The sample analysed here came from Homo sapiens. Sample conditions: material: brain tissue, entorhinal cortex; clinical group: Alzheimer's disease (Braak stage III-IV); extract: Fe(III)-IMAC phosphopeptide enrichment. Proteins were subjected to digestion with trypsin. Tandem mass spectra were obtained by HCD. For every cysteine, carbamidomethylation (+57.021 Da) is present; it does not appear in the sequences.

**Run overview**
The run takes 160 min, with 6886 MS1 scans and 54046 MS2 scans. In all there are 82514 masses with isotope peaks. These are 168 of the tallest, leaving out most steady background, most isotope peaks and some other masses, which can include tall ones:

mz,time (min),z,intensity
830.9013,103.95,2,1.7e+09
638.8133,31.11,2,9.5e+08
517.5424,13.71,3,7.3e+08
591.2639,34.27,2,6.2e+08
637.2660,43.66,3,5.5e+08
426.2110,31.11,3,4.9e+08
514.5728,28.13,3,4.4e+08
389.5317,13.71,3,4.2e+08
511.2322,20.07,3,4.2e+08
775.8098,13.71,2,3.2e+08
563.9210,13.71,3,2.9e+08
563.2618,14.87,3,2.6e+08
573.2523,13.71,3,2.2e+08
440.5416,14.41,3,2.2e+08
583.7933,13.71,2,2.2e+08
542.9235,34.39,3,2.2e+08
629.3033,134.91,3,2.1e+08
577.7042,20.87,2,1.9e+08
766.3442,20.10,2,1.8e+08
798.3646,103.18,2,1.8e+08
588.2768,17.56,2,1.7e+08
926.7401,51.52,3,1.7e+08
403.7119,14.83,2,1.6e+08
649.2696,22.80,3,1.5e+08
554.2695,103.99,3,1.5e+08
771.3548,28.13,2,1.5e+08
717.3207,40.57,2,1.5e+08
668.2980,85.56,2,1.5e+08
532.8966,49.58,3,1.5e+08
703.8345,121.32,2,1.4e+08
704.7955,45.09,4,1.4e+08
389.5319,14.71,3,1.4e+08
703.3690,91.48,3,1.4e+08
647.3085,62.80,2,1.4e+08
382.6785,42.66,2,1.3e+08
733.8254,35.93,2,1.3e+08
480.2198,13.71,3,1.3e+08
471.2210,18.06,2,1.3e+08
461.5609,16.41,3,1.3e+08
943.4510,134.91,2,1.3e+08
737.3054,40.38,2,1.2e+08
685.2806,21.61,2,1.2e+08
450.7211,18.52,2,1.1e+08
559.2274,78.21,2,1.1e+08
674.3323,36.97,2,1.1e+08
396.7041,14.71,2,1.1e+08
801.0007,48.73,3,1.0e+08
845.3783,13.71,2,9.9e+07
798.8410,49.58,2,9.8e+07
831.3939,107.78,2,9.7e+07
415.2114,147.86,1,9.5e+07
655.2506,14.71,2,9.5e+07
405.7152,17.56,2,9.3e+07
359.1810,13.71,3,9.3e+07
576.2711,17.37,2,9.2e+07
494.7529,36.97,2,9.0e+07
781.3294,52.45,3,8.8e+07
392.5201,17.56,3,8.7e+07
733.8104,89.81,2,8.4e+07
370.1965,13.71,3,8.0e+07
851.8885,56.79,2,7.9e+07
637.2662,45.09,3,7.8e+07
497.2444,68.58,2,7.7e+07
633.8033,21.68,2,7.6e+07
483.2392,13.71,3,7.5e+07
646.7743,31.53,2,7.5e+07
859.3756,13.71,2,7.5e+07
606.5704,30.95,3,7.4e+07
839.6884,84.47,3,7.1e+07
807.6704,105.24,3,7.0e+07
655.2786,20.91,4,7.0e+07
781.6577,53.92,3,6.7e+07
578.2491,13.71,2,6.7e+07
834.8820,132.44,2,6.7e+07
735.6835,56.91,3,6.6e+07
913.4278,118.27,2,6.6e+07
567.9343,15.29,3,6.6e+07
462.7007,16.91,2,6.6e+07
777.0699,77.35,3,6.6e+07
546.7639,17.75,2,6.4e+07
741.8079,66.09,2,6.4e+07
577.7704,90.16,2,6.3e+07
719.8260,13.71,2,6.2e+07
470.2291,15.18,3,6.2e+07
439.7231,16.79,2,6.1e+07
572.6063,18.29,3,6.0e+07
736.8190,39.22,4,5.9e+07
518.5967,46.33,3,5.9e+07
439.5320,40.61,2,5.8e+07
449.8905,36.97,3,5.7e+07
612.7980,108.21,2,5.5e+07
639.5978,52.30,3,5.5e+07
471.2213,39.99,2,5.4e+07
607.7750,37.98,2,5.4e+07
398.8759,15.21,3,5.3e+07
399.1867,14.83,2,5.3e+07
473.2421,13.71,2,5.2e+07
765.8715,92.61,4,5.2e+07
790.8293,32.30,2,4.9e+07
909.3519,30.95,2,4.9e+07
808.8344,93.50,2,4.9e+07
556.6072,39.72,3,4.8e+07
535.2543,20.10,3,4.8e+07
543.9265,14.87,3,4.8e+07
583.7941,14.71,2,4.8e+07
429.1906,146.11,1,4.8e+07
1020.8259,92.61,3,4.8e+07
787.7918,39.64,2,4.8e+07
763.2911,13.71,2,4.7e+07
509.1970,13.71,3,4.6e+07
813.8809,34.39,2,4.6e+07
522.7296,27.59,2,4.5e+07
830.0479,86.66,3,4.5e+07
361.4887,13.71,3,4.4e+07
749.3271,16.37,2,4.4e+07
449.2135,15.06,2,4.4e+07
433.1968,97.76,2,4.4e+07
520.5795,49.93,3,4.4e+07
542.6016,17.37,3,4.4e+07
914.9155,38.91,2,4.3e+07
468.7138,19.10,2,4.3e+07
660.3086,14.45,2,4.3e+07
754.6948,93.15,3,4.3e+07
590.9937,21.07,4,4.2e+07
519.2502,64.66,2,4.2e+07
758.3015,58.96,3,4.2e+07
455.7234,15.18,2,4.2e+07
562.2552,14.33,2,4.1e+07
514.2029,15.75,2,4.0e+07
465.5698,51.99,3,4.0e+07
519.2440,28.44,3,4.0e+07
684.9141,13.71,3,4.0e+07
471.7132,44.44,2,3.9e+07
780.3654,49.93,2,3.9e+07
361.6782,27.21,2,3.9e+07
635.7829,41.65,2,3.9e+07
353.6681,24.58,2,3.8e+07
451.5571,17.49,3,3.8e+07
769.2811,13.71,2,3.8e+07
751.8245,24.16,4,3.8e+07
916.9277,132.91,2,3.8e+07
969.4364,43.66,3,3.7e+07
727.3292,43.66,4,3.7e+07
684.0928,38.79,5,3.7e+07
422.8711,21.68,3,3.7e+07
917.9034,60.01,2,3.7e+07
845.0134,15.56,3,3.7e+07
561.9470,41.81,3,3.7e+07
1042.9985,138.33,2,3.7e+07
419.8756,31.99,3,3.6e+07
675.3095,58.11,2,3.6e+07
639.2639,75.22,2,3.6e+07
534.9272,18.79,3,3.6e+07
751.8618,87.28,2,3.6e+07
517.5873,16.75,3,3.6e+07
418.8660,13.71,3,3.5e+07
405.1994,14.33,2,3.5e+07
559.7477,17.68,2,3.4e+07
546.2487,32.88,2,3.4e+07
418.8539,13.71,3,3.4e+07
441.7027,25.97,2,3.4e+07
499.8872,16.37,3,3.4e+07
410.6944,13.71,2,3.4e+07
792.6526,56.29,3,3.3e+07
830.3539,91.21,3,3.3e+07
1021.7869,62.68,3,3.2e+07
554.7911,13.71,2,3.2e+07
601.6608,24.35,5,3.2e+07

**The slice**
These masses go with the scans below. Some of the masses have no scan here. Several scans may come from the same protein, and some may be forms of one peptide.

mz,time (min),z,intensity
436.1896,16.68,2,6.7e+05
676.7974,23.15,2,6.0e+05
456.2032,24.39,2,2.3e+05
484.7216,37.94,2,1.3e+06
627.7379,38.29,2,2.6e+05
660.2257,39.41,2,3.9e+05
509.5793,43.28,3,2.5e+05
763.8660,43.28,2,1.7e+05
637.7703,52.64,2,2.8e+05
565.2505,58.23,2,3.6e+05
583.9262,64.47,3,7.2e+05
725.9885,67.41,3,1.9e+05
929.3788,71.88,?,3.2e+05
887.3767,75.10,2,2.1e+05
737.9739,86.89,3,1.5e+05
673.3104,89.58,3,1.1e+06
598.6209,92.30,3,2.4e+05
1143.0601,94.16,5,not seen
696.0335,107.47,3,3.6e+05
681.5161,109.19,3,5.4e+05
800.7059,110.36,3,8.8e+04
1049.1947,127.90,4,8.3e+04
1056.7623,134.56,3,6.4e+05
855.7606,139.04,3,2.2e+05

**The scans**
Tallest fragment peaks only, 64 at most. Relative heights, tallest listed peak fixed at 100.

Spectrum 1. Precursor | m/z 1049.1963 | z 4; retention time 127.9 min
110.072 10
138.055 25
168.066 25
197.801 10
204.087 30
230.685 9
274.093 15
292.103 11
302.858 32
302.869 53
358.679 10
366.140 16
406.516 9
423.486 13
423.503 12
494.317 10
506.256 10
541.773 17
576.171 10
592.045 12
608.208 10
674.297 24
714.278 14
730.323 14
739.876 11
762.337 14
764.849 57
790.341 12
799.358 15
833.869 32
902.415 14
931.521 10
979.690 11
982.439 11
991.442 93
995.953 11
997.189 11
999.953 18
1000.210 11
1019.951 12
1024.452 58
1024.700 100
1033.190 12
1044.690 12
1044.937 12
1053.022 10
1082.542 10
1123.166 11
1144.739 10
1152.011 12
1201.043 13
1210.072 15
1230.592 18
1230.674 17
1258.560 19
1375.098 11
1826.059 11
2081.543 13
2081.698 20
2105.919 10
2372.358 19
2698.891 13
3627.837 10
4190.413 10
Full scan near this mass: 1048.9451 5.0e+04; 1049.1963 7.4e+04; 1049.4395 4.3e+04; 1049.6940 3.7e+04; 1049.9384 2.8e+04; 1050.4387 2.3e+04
Hits: no confident match

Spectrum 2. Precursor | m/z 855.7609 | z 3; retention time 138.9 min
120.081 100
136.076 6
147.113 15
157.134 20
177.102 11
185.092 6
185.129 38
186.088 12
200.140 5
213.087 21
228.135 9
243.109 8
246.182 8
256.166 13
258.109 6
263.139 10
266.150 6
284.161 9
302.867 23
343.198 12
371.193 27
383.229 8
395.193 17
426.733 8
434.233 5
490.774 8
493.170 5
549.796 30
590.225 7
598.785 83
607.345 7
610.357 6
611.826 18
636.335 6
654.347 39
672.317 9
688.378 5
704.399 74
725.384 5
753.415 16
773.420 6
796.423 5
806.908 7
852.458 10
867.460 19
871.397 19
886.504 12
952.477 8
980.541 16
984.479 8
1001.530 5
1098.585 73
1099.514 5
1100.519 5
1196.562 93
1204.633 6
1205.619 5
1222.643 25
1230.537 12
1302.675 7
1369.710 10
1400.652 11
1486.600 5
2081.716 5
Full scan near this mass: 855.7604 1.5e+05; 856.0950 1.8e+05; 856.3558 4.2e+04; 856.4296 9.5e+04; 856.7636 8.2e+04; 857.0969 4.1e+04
Hits:
1. LAADPSVVNLGQGFPDIS[Phospho]PPTYVK 0.99
Protein: Kynurenine--oxoglutarate transaminase 3 (KYAT3, Q6YP21)
Ion assignments:
y1: 147.113
y2: 246.182
y5: 607.345
y6: 704.399
y7: 871.397
y8: 984.479
y9: 1099.514
y10: 1196.562
y10++: 598.785
y11++: 672.317
y12: 1400.652
b2: 185.129
b3: 256.166
b4: 371.193
b7: 654.347
b8: 753.415
b9: 867.460
b10: 980.541
b13: 1222.643
b14: 1369.710
y7-H3PO4: 773.420
y8-H3PO4: 886.504
y9-H3PO4: 1001.530
y10-H3PO4: 1098.585
y10-H3PO4++: 549.796
y12-H3PO4: 1302.675
b7-H2O: 636.335
b13-H2O: 1204.633
b13-NH3: 1205.619
a2: 157.134
a4: 343.198
PS internal: 185.092
GQ internal: 186.088
NL-CO internal: 200.140
DP internal: 213.087
NL internal: 228.135
GQG internal: 243.109
AAD internal: 258.109
YV internal: 263.139
PSV-H2O internal: 266.150
PSV internal: 284.161
PSVV internal: 383.229
PDIS[Phospho] internal: 493.170
PDIS[Phospho]P internal: 590.225
PSVVNL internal: 610.357
imm(F): 120.081
imm(Y): 136.076
y9 isotope: 1100.519

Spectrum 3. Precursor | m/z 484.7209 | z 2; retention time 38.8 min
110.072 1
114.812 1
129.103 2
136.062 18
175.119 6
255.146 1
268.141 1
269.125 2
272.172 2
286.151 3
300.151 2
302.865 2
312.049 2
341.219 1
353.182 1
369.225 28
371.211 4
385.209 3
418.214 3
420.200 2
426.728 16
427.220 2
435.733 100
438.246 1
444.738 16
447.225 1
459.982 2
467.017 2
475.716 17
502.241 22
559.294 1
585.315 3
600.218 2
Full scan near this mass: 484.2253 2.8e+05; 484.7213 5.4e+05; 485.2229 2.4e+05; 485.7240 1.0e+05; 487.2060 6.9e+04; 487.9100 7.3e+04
Hits:
1. ERFS[Phospho]PPR 0.99
Protein: Serrate RNA effector molecule homolog (SRRT, Q9BXP5)
Ion assignments:
y1: 175.119
y2: 272.172
y3: 369.225
y6++: 420.200
b2: 286.151
b4: 600.218
y2-NH3: 255.146
y4-H3PO4: 438.246
y5-H3PO4: 585.315
y6-H3PO4++: 371.211
b2-H2O: 268.141
b2-NH3: 269.125
b4-H3PO4: 502.241
b5-H3PO4++: 300.151
parent-H3PO4++: 435.733
parent-H2O++: 475.716

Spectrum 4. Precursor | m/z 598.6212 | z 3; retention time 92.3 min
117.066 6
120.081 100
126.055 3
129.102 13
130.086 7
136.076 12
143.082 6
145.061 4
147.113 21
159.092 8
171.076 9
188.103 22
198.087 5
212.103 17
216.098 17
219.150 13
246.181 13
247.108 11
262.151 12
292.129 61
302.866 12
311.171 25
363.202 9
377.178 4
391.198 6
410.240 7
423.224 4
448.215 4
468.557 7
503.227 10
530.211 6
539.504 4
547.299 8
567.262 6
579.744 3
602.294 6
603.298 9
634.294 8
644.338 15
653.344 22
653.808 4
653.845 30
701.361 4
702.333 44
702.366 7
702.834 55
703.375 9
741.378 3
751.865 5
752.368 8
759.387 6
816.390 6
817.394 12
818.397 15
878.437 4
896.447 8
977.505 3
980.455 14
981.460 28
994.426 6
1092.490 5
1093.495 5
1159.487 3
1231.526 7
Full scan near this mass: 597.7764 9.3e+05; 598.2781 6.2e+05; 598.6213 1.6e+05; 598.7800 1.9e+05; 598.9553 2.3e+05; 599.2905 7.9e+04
Hits:
1. SGFVPNVVHSS[Phospho]EEVVK 0.55
2. SGFVPNVVHS[Phospho]SEEVVK 0.45
Protein: Ras-related protein Rab-39B (RAB39B, Q96DA2)
Ion assignments (first sequence):
y1: 147.113
y2: 246.181
y8: 994.426
y9: 1093.495
y11++: 653.808
y12++: 702.333
y13++: 751.865
b2: 145.061
b3: 292.129
b4: 391.198
b6: 602.294
b7: 701.361
y1-H2O: 129.102
y1-NH3: 130.086
y7-H3PO4: 759.387
y8-H3PO4: 896.447
y12-H3PO4++: 653.344
y14-H2O++: 816.390
a2: 117.066
a4: 363.202
PN internal: 212.103
VPN internal: 311.171
VPNV internal: 410.240
PNVVH internal: 547.299
imm(F): 120.081
y12-H3PO4++ isotope: 653.845
y12++ isotope: 702.834
y13++ isotope: 752.368

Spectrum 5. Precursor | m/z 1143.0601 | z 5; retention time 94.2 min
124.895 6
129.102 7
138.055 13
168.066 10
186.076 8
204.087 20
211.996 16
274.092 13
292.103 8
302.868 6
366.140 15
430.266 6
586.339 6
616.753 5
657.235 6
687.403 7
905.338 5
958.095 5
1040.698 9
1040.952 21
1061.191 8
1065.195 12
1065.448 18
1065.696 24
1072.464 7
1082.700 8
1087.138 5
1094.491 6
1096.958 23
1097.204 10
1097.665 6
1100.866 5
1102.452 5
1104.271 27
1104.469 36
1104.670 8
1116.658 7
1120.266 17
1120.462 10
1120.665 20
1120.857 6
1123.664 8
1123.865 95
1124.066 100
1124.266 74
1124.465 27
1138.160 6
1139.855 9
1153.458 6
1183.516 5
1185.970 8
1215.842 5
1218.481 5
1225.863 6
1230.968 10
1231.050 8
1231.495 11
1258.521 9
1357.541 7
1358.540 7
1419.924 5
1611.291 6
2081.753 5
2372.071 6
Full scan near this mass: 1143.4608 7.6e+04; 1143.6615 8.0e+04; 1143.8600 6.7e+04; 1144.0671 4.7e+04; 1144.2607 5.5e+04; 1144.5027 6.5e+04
Hits: no reliable match

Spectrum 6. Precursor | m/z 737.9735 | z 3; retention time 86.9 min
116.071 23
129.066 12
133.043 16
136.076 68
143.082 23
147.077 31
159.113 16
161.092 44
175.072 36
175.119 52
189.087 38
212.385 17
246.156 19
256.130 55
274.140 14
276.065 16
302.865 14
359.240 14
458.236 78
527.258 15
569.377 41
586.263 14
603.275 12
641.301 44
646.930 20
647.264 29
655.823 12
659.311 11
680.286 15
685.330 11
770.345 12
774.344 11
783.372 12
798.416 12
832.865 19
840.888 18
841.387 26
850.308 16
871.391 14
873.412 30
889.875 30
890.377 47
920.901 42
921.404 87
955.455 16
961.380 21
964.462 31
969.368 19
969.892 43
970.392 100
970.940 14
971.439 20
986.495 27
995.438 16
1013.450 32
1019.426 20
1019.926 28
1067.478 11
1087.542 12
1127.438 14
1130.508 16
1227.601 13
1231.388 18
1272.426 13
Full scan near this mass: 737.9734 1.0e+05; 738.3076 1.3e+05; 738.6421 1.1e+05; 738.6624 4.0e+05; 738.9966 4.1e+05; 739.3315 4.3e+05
Hits:
1. SSVCDCDALHDSES[Phospho]PLLAR 0.70
2. SSVCDCDALHDS[Phospho]ESPLLAR 0.25
Protein: NUAK family SNF1-like kinase 1 (NUAK1, O60285)
Ion assignments (first sequence):
y1: 175.119
y2: 246.156
y3: 359.240
y5: 569.377
y9: 1067.478
y11++: 659.311
y15++: 889.875
y16++: 969.892
y16+++: 646.930
y17++: 1019.426
b2: 175.072
b3: 274.140
y14-H3PO4++: 783.372
y15-H3PO4++: 840.888
y16-H3PO4++: 920.901
y16-NH3++: 961.380
b3-H2O: 256.130
a2: 147.077
imm(C(cam)): 133.043
y16+++ isotope: 647.264
y15-H3PO4++ isotope: 841.387
y15++ isotope: 890.377
y16-H3PO4++ isotope: 921.404
y17++ isotope: 1019.926

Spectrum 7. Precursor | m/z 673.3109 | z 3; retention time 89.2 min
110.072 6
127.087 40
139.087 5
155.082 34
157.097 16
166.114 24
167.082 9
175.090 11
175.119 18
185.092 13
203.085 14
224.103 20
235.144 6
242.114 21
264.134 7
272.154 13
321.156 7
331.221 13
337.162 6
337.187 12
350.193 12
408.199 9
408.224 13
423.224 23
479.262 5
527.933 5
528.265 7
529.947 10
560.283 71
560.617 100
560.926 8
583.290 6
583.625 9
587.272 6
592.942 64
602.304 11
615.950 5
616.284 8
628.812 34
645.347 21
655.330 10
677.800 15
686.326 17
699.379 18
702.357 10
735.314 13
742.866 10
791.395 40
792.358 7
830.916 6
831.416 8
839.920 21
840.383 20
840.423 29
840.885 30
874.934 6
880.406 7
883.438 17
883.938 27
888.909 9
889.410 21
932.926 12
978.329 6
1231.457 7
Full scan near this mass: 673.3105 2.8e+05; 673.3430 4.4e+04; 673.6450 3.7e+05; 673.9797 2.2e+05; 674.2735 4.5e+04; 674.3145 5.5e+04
Hits:
1. AMVSPFHS[Phospho]PPSTPSSPGVR 0.25
2. AMVSPFHSPPST[Phospho]PSSPGVR 0.15
3. GPSPPLNGNILS[Phospho]CSPDRR with an M+1 precursor 0.15
4. AMVS[Phospho]PFHSPPSTPSSPGVR 0.10
5. something else 0.35
Protein: CapZ-interacting protein (RCSD1, Q6JBY9), if the peptide is right
Ion assignments (first sequence):
y1: 175.119
y7: 699.379
y7++: 350.193
b2: 203.085
y12-NH3++: 616.284
a2: 175.090
imm(H): 110.072

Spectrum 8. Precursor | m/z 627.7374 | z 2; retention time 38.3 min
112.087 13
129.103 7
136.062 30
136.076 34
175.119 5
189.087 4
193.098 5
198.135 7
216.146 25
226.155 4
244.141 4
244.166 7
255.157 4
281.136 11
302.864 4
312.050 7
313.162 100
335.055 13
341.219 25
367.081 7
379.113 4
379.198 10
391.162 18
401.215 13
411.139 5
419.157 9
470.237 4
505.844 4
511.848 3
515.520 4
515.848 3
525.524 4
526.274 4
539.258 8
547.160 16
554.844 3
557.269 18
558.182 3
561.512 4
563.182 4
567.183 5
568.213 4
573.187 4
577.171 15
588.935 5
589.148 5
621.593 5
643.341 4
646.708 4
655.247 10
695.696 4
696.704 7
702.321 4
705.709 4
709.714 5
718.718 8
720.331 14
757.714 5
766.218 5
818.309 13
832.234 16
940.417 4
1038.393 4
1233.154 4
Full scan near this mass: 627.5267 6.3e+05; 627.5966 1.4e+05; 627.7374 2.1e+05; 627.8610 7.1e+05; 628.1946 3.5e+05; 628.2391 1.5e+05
Hits:
1. ESGYYSS[Phospho]PER 0.99
Protein: NUAK family SNF1-like kinase 1 (NUAK1, O60285)
Ion assignments:
y1: 175.119
y3: 401.215
y4: 568.213
y5: 655.247
y6: 818.309
y8: 1038.393
y4-H3PO4: 470.237
y5-H3PO4: 557.269
y6-H3PO4: 720.331
y8-H3PO4: 940.417
b4-H2O: 419.157
a2: 189.087
imm(R-NH3): 112.087
imm(Y): 136.076

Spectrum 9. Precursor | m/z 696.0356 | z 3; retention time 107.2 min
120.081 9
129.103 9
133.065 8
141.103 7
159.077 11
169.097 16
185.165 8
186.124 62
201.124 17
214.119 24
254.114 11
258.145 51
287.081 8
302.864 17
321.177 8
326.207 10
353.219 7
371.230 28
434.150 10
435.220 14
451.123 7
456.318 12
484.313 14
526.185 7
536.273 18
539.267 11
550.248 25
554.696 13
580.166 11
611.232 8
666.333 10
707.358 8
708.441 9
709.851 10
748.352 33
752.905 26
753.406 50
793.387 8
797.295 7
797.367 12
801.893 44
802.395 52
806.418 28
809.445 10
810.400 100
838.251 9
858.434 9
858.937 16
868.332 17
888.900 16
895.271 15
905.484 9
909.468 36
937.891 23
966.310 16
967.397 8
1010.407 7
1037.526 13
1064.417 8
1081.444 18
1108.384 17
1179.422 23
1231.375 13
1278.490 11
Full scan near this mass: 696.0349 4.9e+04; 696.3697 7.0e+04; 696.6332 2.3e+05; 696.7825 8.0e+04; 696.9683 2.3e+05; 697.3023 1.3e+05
Hits:
1. TGVLLPSSPEAEVPGKLS[Phospho]PK 0.90
Protein: NUAK family SNF1-like kinase 1 (NUAK1, O60285)
Ion assignments:
y7: 806.418
y8: 905.484
y12++: 666.333
y13++: 709.851
y15++: 801.893
y16++: 858.434
b2: 159.077
b3: 258.145
b4: 371.230
b5: 484.313
y1-H2O: 129.103
y4-NH3++: 254.114
y7-H3PO4: 708.441
y15-H3PO4++: 752.905
y15-NH3++: 793.387
y16-H3PO4++: 809.445
b4-H2O: 353.219
a5: 456.318
y15++ isotope: 802.395
y16++ isotope: 858.937

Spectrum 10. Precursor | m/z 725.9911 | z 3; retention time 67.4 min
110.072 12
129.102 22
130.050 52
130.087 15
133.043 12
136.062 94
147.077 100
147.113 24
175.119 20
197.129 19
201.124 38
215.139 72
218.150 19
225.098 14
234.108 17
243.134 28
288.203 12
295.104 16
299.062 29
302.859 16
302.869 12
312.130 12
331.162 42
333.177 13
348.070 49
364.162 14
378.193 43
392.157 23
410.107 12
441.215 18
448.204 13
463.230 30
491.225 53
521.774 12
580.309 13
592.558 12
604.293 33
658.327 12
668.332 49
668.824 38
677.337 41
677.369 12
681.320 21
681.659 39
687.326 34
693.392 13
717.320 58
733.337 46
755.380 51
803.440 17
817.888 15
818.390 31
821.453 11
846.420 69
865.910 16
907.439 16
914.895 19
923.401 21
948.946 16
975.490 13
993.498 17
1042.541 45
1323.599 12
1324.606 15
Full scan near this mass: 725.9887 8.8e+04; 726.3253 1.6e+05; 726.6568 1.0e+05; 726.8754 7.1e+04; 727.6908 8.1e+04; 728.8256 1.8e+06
Hits:
1. EILSHLQGDCTS[Phospho]PGRNPSQ 0.85
2. EILSHLQGDCT[Phospho]SPGRNPSQ 0.10
Protein: Sialidase-3 (NEU3, Q9UQ49)
Ion assignments (first sequence):
y1: 147.077
y2: 234.108
y3: 331.162
y6: 658.327
y7: 755.380
y7++: 378.193
b2: 243.134
b5: 580.309
b6: 693.392
b7: 821.453
b9: 993.498
b16++: 923.401
y1-NH3: 130.050
y9-H3PO4++: 463.230
b7-H2O: 803.440
b9-H2O: 975.490
b12-H3PO4: 1323.599
b16-NH3++: 914.895
a2: 215.139
imm(H): 110.072
imm(C(cam)): 133.043
b12-H3PO4 isotope: 1324.606

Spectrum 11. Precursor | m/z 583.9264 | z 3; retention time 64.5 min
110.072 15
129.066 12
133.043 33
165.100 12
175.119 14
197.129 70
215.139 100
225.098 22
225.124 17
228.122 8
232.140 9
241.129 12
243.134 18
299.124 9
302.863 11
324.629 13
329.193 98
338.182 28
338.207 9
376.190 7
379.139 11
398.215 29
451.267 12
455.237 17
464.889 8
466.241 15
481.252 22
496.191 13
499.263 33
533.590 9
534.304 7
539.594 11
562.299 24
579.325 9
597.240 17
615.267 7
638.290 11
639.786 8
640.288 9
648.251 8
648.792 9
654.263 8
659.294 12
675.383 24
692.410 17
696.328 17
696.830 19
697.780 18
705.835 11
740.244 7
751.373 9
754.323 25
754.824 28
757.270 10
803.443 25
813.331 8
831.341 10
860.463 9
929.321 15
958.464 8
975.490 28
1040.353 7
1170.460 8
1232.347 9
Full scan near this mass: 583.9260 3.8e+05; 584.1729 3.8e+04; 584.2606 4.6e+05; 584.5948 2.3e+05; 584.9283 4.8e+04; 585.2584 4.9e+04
Against scan 10, the neutral mass is about 426.19 Da lighter. The peaks in common include that scan's b2. Moved by the same mass, divided by the ion's charge: that scan's y6 to 232.140 (y2 here), y7 to 329.193 (y3 here), y7++ to 165.100 (y3++ here).
Hits:
1. EILSHLQGDCTS[Phospho]PGR 0.99
Protein: Sialidase-3 (NEU3, Q9UQ49)
Ion assignments:
y1: 175.119
y2: 232.140
y3: 329.193
y3++: 165.100
y4: 496.191
y5: 597.240
y5++: 299.124
y6: 757.270
y6++: 379.139
y8: 929.321
y10: 1170.460
y11++: 654.263
y12++: 697.780
y13++: 754.323
b2: 243.134
y4-H3PO4: 398.215
y5-H3PO4: 499.263
y6-H3PO4: 659.294
y6-NH3: 740.244
y8-H3PO4: 831.341
y9-NH3: 1040.353
y12-H3PO4++: 648.792
b2-H2O: 225.124
b3-H2O: 338.207
b5-H2O: 562.299
b6-H2O: 675.383
b7-H2O: 803.443
b8-H2O: 860.463
b9-H2O: 975.490
a2: 215.139
SH internal: 225.098
LSH internal: 338.182
ILSH internal: 451.267
SHLQ internal: 466.241
imm(H): 110.072
imm(C(cam)): 133.043
y13++ isotope: 754.824

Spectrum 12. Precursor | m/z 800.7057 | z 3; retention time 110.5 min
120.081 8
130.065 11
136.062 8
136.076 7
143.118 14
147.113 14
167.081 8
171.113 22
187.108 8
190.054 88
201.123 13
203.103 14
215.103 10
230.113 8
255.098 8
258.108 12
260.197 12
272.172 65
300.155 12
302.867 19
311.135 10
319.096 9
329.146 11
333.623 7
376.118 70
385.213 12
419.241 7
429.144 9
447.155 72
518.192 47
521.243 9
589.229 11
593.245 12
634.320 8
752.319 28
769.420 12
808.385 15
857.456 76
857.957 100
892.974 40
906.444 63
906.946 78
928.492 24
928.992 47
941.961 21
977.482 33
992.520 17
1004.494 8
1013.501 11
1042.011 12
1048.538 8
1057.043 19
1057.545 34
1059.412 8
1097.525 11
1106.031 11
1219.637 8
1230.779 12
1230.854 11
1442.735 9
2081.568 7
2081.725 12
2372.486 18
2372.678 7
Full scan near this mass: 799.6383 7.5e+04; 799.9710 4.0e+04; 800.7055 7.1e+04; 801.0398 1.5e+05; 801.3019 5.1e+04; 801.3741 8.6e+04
Hits:
1. [Acetyl]-M[Oxidation]EGAAAPVAGDRPDLGLGAPGS[Phospho]PR 0.90
Protein: NUAK family SNF1-like kinase 1 (NUAK1, O60285)
Ion assignments:
y2: 272.172
y5: 593.245
y10: 1004.494
y16++: 808.385
y18++: 906.444
y19++: 941.961
y20++: 977.482
y23++: 1106.031
b1: 190.054
b2: 319.096
b3: 376.118
b4: 447.155
b5: 518.192
b6: 589.229
y18-H3PO4++: 857.456
y19-H3PO4++: 892.974
y20-H3PO4++: 928.492
y22-H3PO4++: 992.520
y23-H3PO4++: 1057.043
y23-NH3++: 1097.525
b2-CH4SO: 255.098
b4-H2O: 429.144
VA-CO internal: 143.118
VA internal: 171.113
EGA internal: 258.108
EGAA internal: 329.146
y18-H3PO4++ isotope: 857.957
y18++ isotope: 906.946
y20-H3PO4++ isotope: 928.992
y23-H3PO4++ isotope: 1057.545

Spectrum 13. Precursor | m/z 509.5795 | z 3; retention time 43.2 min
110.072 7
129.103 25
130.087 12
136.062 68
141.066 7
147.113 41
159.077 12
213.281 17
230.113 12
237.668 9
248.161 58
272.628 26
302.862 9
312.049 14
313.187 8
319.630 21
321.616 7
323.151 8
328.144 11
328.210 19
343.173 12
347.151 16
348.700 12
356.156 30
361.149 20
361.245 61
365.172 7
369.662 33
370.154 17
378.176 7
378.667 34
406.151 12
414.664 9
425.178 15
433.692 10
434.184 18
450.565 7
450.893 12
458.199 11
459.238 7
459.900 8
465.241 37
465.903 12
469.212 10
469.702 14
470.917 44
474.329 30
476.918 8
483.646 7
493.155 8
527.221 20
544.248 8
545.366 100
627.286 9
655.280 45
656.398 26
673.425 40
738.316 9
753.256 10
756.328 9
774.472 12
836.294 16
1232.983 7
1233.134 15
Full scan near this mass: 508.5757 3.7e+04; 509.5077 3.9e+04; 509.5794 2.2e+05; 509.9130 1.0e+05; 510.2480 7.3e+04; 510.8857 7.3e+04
Hits:
1. GERDS[Phospho]QTQAILTK 0.99
Protein: COP9 signalosome complex subunit 1 (GPS1, Q13098)
Ion assignments:
y1: 147.113
y2: 248.161
y3: 361.245
y4: 474.329
y4++: 237.668
y5: 545.366
y6: 673.425
y7: 774.472
b3: 343.173
b4: 458.199
b6: 753.256
y1-H2O: 129.103
y1-NH3: 130.087
y6-NH3: 656.398
y6-H2O++: 328.210
b5-H3PO4: 527.221
b6-H3PO4: 655.280
b6-H3PO4++: 328.144
b7-H3PO4: 756.328
b7-H2O: 836.294
b7-H3PO4++: 378.667
a2: 159.077
parent-H3PO4+++: 476.918
QT internal: 230.113
QAI internal: 313.187

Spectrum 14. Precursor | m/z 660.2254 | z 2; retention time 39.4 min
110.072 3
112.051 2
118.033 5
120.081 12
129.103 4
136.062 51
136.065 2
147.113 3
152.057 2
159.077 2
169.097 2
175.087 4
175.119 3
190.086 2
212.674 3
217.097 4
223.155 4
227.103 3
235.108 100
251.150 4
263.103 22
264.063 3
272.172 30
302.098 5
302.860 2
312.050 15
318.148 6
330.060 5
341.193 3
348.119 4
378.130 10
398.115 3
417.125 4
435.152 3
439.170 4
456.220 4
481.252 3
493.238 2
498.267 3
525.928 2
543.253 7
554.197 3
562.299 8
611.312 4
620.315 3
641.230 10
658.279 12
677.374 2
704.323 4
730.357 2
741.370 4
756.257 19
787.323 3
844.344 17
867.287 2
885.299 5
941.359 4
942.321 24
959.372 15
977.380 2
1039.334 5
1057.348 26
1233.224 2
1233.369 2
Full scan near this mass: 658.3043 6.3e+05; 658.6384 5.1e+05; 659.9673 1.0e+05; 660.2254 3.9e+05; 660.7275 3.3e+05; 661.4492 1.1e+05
Hits:
1. DFDGEDSDS[Phospho]PR 0.99
Protein: Isoform 2 of Serine/threonine-protein kinase MRCK alpha (CDC42BPA, Q5VT25-2) (or a close relative)
Ion assignments:
y1: 175.119
y2: 272.172
y3: 439.170
y4: 554.197
y5: 641.230
y6: 756.257
y7: 885.299
y8: 942.321
y9: 1057.348
b2: 263.103
b3: 378.130
b4: 435.152
y3-H3PO4: 341.193
y4-H3PO4: 456.220
y5-H3PO4: 543.253
y6-H3PO4: 658.279
y7-H3PO4: 787.323
y7-H2O: 867.287
y8-H3PO4: 844.344
y9-H3PO4: 959.372
y9-H2O: 1039.334
a2: 235.108
DGE internal: 302.098
DGED internal: 417.125
imm(F): 120.081

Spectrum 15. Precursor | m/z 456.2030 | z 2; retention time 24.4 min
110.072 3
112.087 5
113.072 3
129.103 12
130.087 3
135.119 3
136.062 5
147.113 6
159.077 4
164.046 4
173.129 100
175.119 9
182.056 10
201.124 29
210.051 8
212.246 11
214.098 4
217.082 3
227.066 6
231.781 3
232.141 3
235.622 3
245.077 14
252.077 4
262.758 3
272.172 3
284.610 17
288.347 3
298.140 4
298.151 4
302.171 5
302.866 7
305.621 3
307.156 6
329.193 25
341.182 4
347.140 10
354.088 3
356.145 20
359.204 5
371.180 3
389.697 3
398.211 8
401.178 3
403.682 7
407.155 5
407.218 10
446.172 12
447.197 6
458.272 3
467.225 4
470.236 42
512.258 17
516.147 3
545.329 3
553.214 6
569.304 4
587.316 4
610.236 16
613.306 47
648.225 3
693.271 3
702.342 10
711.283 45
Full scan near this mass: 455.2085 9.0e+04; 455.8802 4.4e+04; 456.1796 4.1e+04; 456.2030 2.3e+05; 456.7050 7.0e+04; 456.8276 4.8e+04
Hits:
1. SLTGGS[Phospho]PGR 0.99
Protein: Leucine rich adaptor protein 1 (LURAP1, Q96LR2)
Ion assignments:
y1: 175.119
y2: 232.141
y3: 329.193
y5: 553.214
y6: 610.236
y6++: 305.621
y7: 711.283
y7++: 356.145
b2: 201.124
b3: 302.171
y6-H3PO4: 512.258
y7-H3PO4: 613.306
y7-H2O: 693.271
y7-H3PO4++: 307.156
y7-H2O++: 347.140
y8-H2O++: 403.682
b4-H2O: 341.182
a2: 173.129
parent-H3PO4++: 407.218
parent-H2O++: 447.197
TG internal: 159.077
imm(R-NH3): 112.087

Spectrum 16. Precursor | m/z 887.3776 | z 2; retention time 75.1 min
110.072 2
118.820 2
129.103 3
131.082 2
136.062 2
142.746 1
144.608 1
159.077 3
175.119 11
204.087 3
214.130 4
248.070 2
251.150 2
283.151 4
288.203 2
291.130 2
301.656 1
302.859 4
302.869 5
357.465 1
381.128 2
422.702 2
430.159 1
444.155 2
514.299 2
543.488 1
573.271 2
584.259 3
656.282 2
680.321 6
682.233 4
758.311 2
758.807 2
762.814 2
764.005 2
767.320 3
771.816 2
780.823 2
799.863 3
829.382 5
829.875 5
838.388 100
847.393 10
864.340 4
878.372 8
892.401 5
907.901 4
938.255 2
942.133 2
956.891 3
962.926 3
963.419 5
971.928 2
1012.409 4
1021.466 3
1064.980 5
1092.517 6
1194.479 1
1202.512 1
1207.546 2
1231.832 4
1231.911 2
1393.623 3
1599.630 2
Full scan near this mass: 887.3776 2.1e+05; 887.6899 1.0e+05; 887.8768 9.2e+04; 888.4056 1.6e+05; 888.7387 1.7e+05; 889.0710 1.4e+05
Hits:
1. RGS[Phospho]WDSLPDTSTTDR 0.99
Protein: Leucine rich adaptor protein 1 (LURAP1, Q96LR2)
Ion assignments:
y1: 175.119
y6: 680.321
y8: 892.401
y10: 1092.517
y11: 1207.546
y12: 1393.623
b2: 214.130
b3: 381.128
b5: 682.233
b14: 1599.630
y13-H2O++: 771.816
b3-H3PO4: 283.151
b5-H3PO4: 584.259
b7-H2O: 864.340
parent-H3PO4++: 838.388
parent-H2O++: 878.372

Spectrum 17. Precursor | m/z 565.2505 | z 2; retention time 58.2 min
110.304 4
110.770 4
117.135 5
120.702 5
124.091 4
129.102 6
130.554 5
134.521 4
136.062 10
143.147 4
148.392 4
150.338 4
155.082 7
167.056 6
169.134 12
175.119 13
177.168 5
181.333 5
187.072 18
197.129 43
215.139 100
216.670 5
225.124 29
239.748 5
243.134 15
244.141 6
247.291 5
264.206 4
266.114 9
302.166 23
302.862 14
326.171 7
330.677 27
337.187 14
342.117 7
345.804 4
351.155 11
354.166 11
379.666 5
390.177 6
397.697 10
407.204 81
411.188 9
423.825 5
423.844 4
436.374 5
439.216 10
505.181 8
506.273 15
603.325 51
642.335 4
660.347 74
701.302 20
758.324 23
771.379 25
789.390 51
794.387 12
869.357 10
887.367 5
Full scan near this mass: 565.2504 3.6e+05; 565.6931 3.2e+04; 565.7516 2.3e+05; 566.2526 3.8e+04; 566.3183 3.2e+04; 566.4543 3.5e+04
Hits:
1. ELEGPVYS[Phospho]R 0.99
Protein: SLIT-ROBO Rho GTPase-activating protein 2 (SRGAP2, O75044)
Ion assignments:
y1: 175.119
y2: 342.117
y3: 505.181
y5: 701.302
y5++: 351.155
y6: 758.324
y6++: 379.666
y7: 887.367
b2: 243.134
y2-H3PO4: 244.141
y3-H3PO4: 407.204
y4-H3PO4: 506.273
y5-H3PO4: 603.325
y5-H3PO4++: 302.166
y6-H3PO4: 660.347
y6-H3PO4++: 330.677
y7-H3PO4: 789.390
y7-H2O: 869.357
b2-H2O: 225.124
b3-H2O: 354.166
b4-H2O: 411.188
a2: 215.139
GP internal: 155.082
PV-CO internal: 169.134
EG internal: 187.072
PV internal: 197.129

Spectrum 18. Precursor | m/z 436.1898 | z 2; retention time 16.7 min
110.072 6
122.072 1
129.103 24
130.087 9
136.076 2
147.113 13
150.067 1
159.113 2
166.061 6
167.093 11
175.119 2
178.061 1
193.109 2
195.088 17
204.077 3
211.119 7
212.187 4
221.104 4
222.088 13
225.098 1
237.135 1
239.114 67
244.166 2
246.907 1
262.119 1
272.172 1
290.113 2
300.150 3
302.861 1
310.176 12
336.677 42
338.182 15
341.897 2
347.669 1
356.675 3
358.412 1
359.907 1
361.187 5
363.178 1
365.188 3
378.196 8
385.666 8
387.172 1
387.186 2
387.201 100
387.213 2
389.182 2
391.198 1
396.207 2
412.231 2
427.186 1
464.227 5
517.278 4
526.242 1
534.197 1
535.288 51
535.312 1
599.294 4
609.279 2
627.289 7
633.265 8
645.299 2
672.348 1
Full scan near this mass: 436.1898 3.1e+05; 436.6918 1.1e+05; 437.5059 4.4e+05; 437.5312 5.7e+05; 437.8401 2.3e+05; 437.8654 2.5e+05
Hits:
1. THVGS[Phospho]YK 0.99
Protein: G-rich sequence factor 1 (GRSF1, Q12849)
Ion assignments:
y1: 147.113
y2: 310.176
y4: 534.197
y5: 633.265
y6++: 385.666
b2: 239.114
b3: 338.182
y1-H2O: 129.103
y1-NH3: 130.087
y5-H3PO4: 535.288
y6-H3PO4: 672.348
y6-H3PO4++: 336.677
b2-H2O: 221.104
b5-H3PO4: 464.227
b6-H3PO4: 627.289
a2: 211.119
parent-H3PO4++: 387.201
parent-H2O++: 427.186
HV internal: 237.135
imm(H): 110.072
imm(Y): 136.076

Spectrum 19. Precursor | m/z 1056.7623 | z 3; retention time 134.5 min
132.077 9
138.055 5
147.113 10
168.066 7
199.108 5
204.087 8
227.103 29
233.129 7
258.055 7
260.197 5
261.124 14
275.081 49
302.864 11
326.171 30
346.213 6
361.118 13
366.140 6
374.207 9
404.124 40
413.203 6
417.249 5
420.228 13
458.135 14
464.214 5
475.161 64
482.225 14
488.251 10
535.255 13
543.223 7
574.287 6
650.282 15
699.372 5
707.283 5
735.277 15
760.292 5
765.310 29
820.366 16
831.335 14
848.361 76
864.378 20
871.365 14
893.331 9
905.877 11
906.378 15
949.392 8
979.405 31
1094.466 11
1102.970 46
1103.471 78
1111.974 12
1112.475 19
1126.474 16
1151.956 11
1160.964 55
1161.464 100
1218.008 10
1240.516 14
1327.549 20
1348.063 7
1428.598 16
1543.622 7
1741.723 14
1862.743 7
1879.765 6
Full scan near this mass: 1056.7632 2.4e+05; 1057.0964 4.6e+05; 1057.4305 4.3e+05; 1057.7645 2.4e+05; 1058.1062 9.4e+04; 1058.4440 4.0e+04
Hits:
1. NCEAPYIPEVSS[Phospho]PTDTSNFDVDDDCLK 0.95
Protein: Isoform 2 of Serine/threonine-protein kinase MRCK alpha (CDC42BPA, Q5VT25-2) (or a close relative)
Ion assignments:
y1: 147.113
y2: 260.197
y3: 420.228
y4: 535.255
y5: 650.282
y6: 765.310
y7: 864.378
y8: 979.405
y9: 1126.474
y10: 1240.516
y11: 1327.549
y12: 1428.598
y13: 1543.622
y15: 1741.723
y15++: 871.365
y20++: 1160.964
b2: 275.081
b3: 404.124
b4: 475.161
b6: 735.277
b7: 848.361
y16-H3PO4++: 905.877
y17-H3PO4++: 949.392
y20-H3PO4++: 1111.974
y20-H2O++: 1151.956
b2-NH3: 258.055
b4-NH3: 458.135
b7-NH3: 831.335
a6: 707.283
a7: 820.366
PT internal: 199.108
PE internal: 227.103
PY-CO internal: 233.129
PY internal: 261.124
PEV internal: 326.171
CEA internal: 361.118
PYI internal: 374.207
PEVS internal: 413.203
PYIPEV internal: 699.372
y16-H3PO4++ isotope: 906.378
y20-H3PO4++ isotope: 1112.475
y20++ isotope: 1161.464

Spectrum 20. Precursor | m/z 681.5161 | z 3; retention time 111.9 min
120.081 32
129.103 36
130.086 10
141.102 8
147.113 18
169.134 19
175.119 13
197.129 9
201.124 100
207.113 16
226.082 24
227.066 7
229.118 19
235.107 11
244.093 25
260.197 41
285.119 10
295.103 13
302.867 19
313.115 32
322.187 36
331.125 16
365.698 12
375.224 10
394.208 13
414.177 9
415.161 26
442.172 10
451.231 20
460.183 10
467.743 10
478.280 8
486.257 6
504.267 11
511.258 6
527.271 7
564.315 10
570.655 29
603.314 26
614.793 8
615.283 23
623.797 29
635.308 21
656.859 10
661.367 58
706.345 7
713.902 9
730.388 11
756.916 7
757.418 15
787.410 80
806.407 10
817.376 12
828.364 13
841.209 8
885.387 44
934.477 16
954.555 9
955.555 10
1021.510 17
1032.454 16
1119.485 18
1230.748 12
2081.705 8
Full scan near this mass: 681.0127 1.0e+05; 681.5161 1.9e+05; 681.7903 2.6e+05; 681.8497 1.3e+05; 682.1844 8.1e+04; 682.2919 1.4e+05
Hits: unassigned

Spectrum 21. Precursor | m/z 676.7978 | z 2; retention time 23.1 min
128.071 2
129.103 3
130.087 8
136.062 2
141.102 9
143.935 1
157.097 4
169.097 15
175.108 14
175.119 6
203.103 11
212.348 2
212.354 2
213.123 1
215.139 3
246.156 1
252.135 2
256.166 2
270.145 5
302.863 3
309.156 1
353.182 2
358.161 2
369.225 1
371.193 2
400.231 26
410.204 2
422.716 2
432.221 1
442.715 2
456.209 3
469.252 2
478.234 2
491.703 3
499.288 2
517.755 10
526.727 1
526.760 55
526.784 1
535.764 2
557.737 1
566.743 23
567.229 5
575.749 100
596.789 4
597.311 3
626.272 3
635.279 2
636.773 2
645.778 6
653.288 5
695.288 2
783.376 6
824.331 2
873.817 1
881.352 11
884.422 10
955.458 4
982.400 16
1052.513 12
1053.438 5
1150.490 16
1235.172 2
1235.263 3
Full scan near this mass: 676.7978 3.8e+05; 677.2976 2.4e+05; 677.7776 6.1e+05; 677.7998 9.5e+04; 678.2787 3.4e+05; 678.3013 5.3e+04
Hits:
1. TTPATGEQS[Phospho]PGAR 0.99
Protein: NEDD4-like E3 ubiquitin-protein ligase WWP2 (WWP2, O00308)
Ion assignments:
y1: 175.119
y2: 246.156
y4: 400.231
y5: 567.229
y6: 695.288
y7: 824.331
y8: 881.352
y9: 982.400
y9++: 491.703
y10: 1053.438
y11: 1150.490
y11++: 575.749
y12++: 626.272
b2: 203.103
b4: 371.193
y5-H3PO4: 469.252
y6-H3PO4: 597.311
y8-H3PO4: 783.376
y9-H3PO4: 884.422
y9-H3PO4++: 442.715
y10-H3PO4: 955.458
y10-H3PO4++: 478.234
y11-H3PO4: 1052.513
y11-H3PO4++: 526.760
y11-H2O++: 566.743
b4-H2O: 353.182
a2: 175.108
PA-CO internal: 141.102
PA internal: 169.097
TPA-H2O internal: 252.135
TPA internal: 270.145
PATGE internal: 456.209

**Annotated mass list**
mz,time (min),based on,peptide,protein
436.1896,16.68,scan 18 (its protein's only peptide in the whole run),THVGS[Phospho]YK,GRSF1 (rests on one peptide)
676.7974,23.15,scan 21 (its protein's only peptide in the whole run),TTPATGEQS[Phospho]PGAR,WWP2 (rests on one peptide)
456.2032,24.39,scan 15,SLTGGS[Phospho]PGR,LURAP1
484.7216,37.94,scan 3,ERFS[Phospho]PPR,SRRT
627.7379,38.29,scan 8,ESGYYSS[Phospho]PER,NUAK1
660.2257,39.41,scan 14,DFDGEDSDS[Phospho]PR,CDC42BPA (or a close relative)
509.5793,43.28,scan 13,GERDS[Phospho]QTQAILTK,GPS1
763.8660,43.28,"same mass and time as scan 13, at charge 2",GERDS[Phospho]QTQAILTK,GPS1
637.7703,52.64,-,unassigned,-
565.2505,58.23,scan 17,ELEGPVYS[Phospho]R,SRGAP2
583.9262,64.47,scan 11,EILSHLQGDCTS[Phospho]PGR,NEU3
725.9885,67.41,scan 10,EILSHLQGDCTS[Phospho]PGRNPSQ (site uncertain),NEU3
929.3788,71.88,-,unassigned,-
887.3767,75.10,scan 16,RGS[Phospho]WDSLPDTSTTDR,LURAP1
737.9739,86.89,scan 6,SSVCDCDALHDSES[Phospho]PLLAR (site uncertain),NUAK1
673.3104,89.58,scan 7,AMVSPFHS[Phospho]PPSTPSSPGVR (only a guess),"RCSD1, if the peptide is right"
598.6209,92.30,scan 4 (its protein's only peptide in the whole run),SGFVPNVVHSS[Phospho]EEVVK (site uncertain),RAB39B (rests on one peptide)
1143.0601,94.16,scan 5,unassigned,-
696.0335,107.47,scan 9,TGVLLPSSPEAEVPGKLS[Phospho]PK,NUAK1
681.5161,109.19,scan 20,unassigned,-
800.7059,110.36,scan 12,[Acetyl]-M[Oxidation]EGAAAPVAGDRPDLGLGAPGS[Phospho]PR,NUAK1
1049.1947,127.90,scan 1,unassigned,-
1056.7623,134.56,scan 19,NCEAPYIPEVSS[Phospho]PTDTSNFDVDDDCLK,CDC42BPA (or a close relative)
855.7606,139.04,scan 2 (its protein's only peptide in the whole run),LAADPSVVNLGQGFPDIS[Phospho]PPTYVK,KYAT3 (rests on one peptide)

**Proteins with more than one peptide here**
- Scans 6, 8, 9 and 12: 4 peptides of NUAK family SNF1-like kinase 1 (NUAK1, O60285). These scans cover residues 1-24, 312-330, 438-457 and 475-484 of its 661 residues.
- Scans 10 and 11: 2 peptides of Sialidase-3 (NEU3, Q9UQ49). These scans cover residues 406-424 of its 428 residues.
- Scans 14 and 19: 2 peptides of Isoform 2 of Serine/threonine-protein kinase MRCK alpha (CDC42BPA, Q5VT25-2). These scans cover residues 353-379 and 1707-1717 of its 1754 residues. Each could also come from a close relative.
- Scans 15 and 16: 2 peptides of Leucine rich adaptor protein 1 (LURAP1, Q96LR2). These scans cover residues 113-121 and 124-138 of its 239 residues.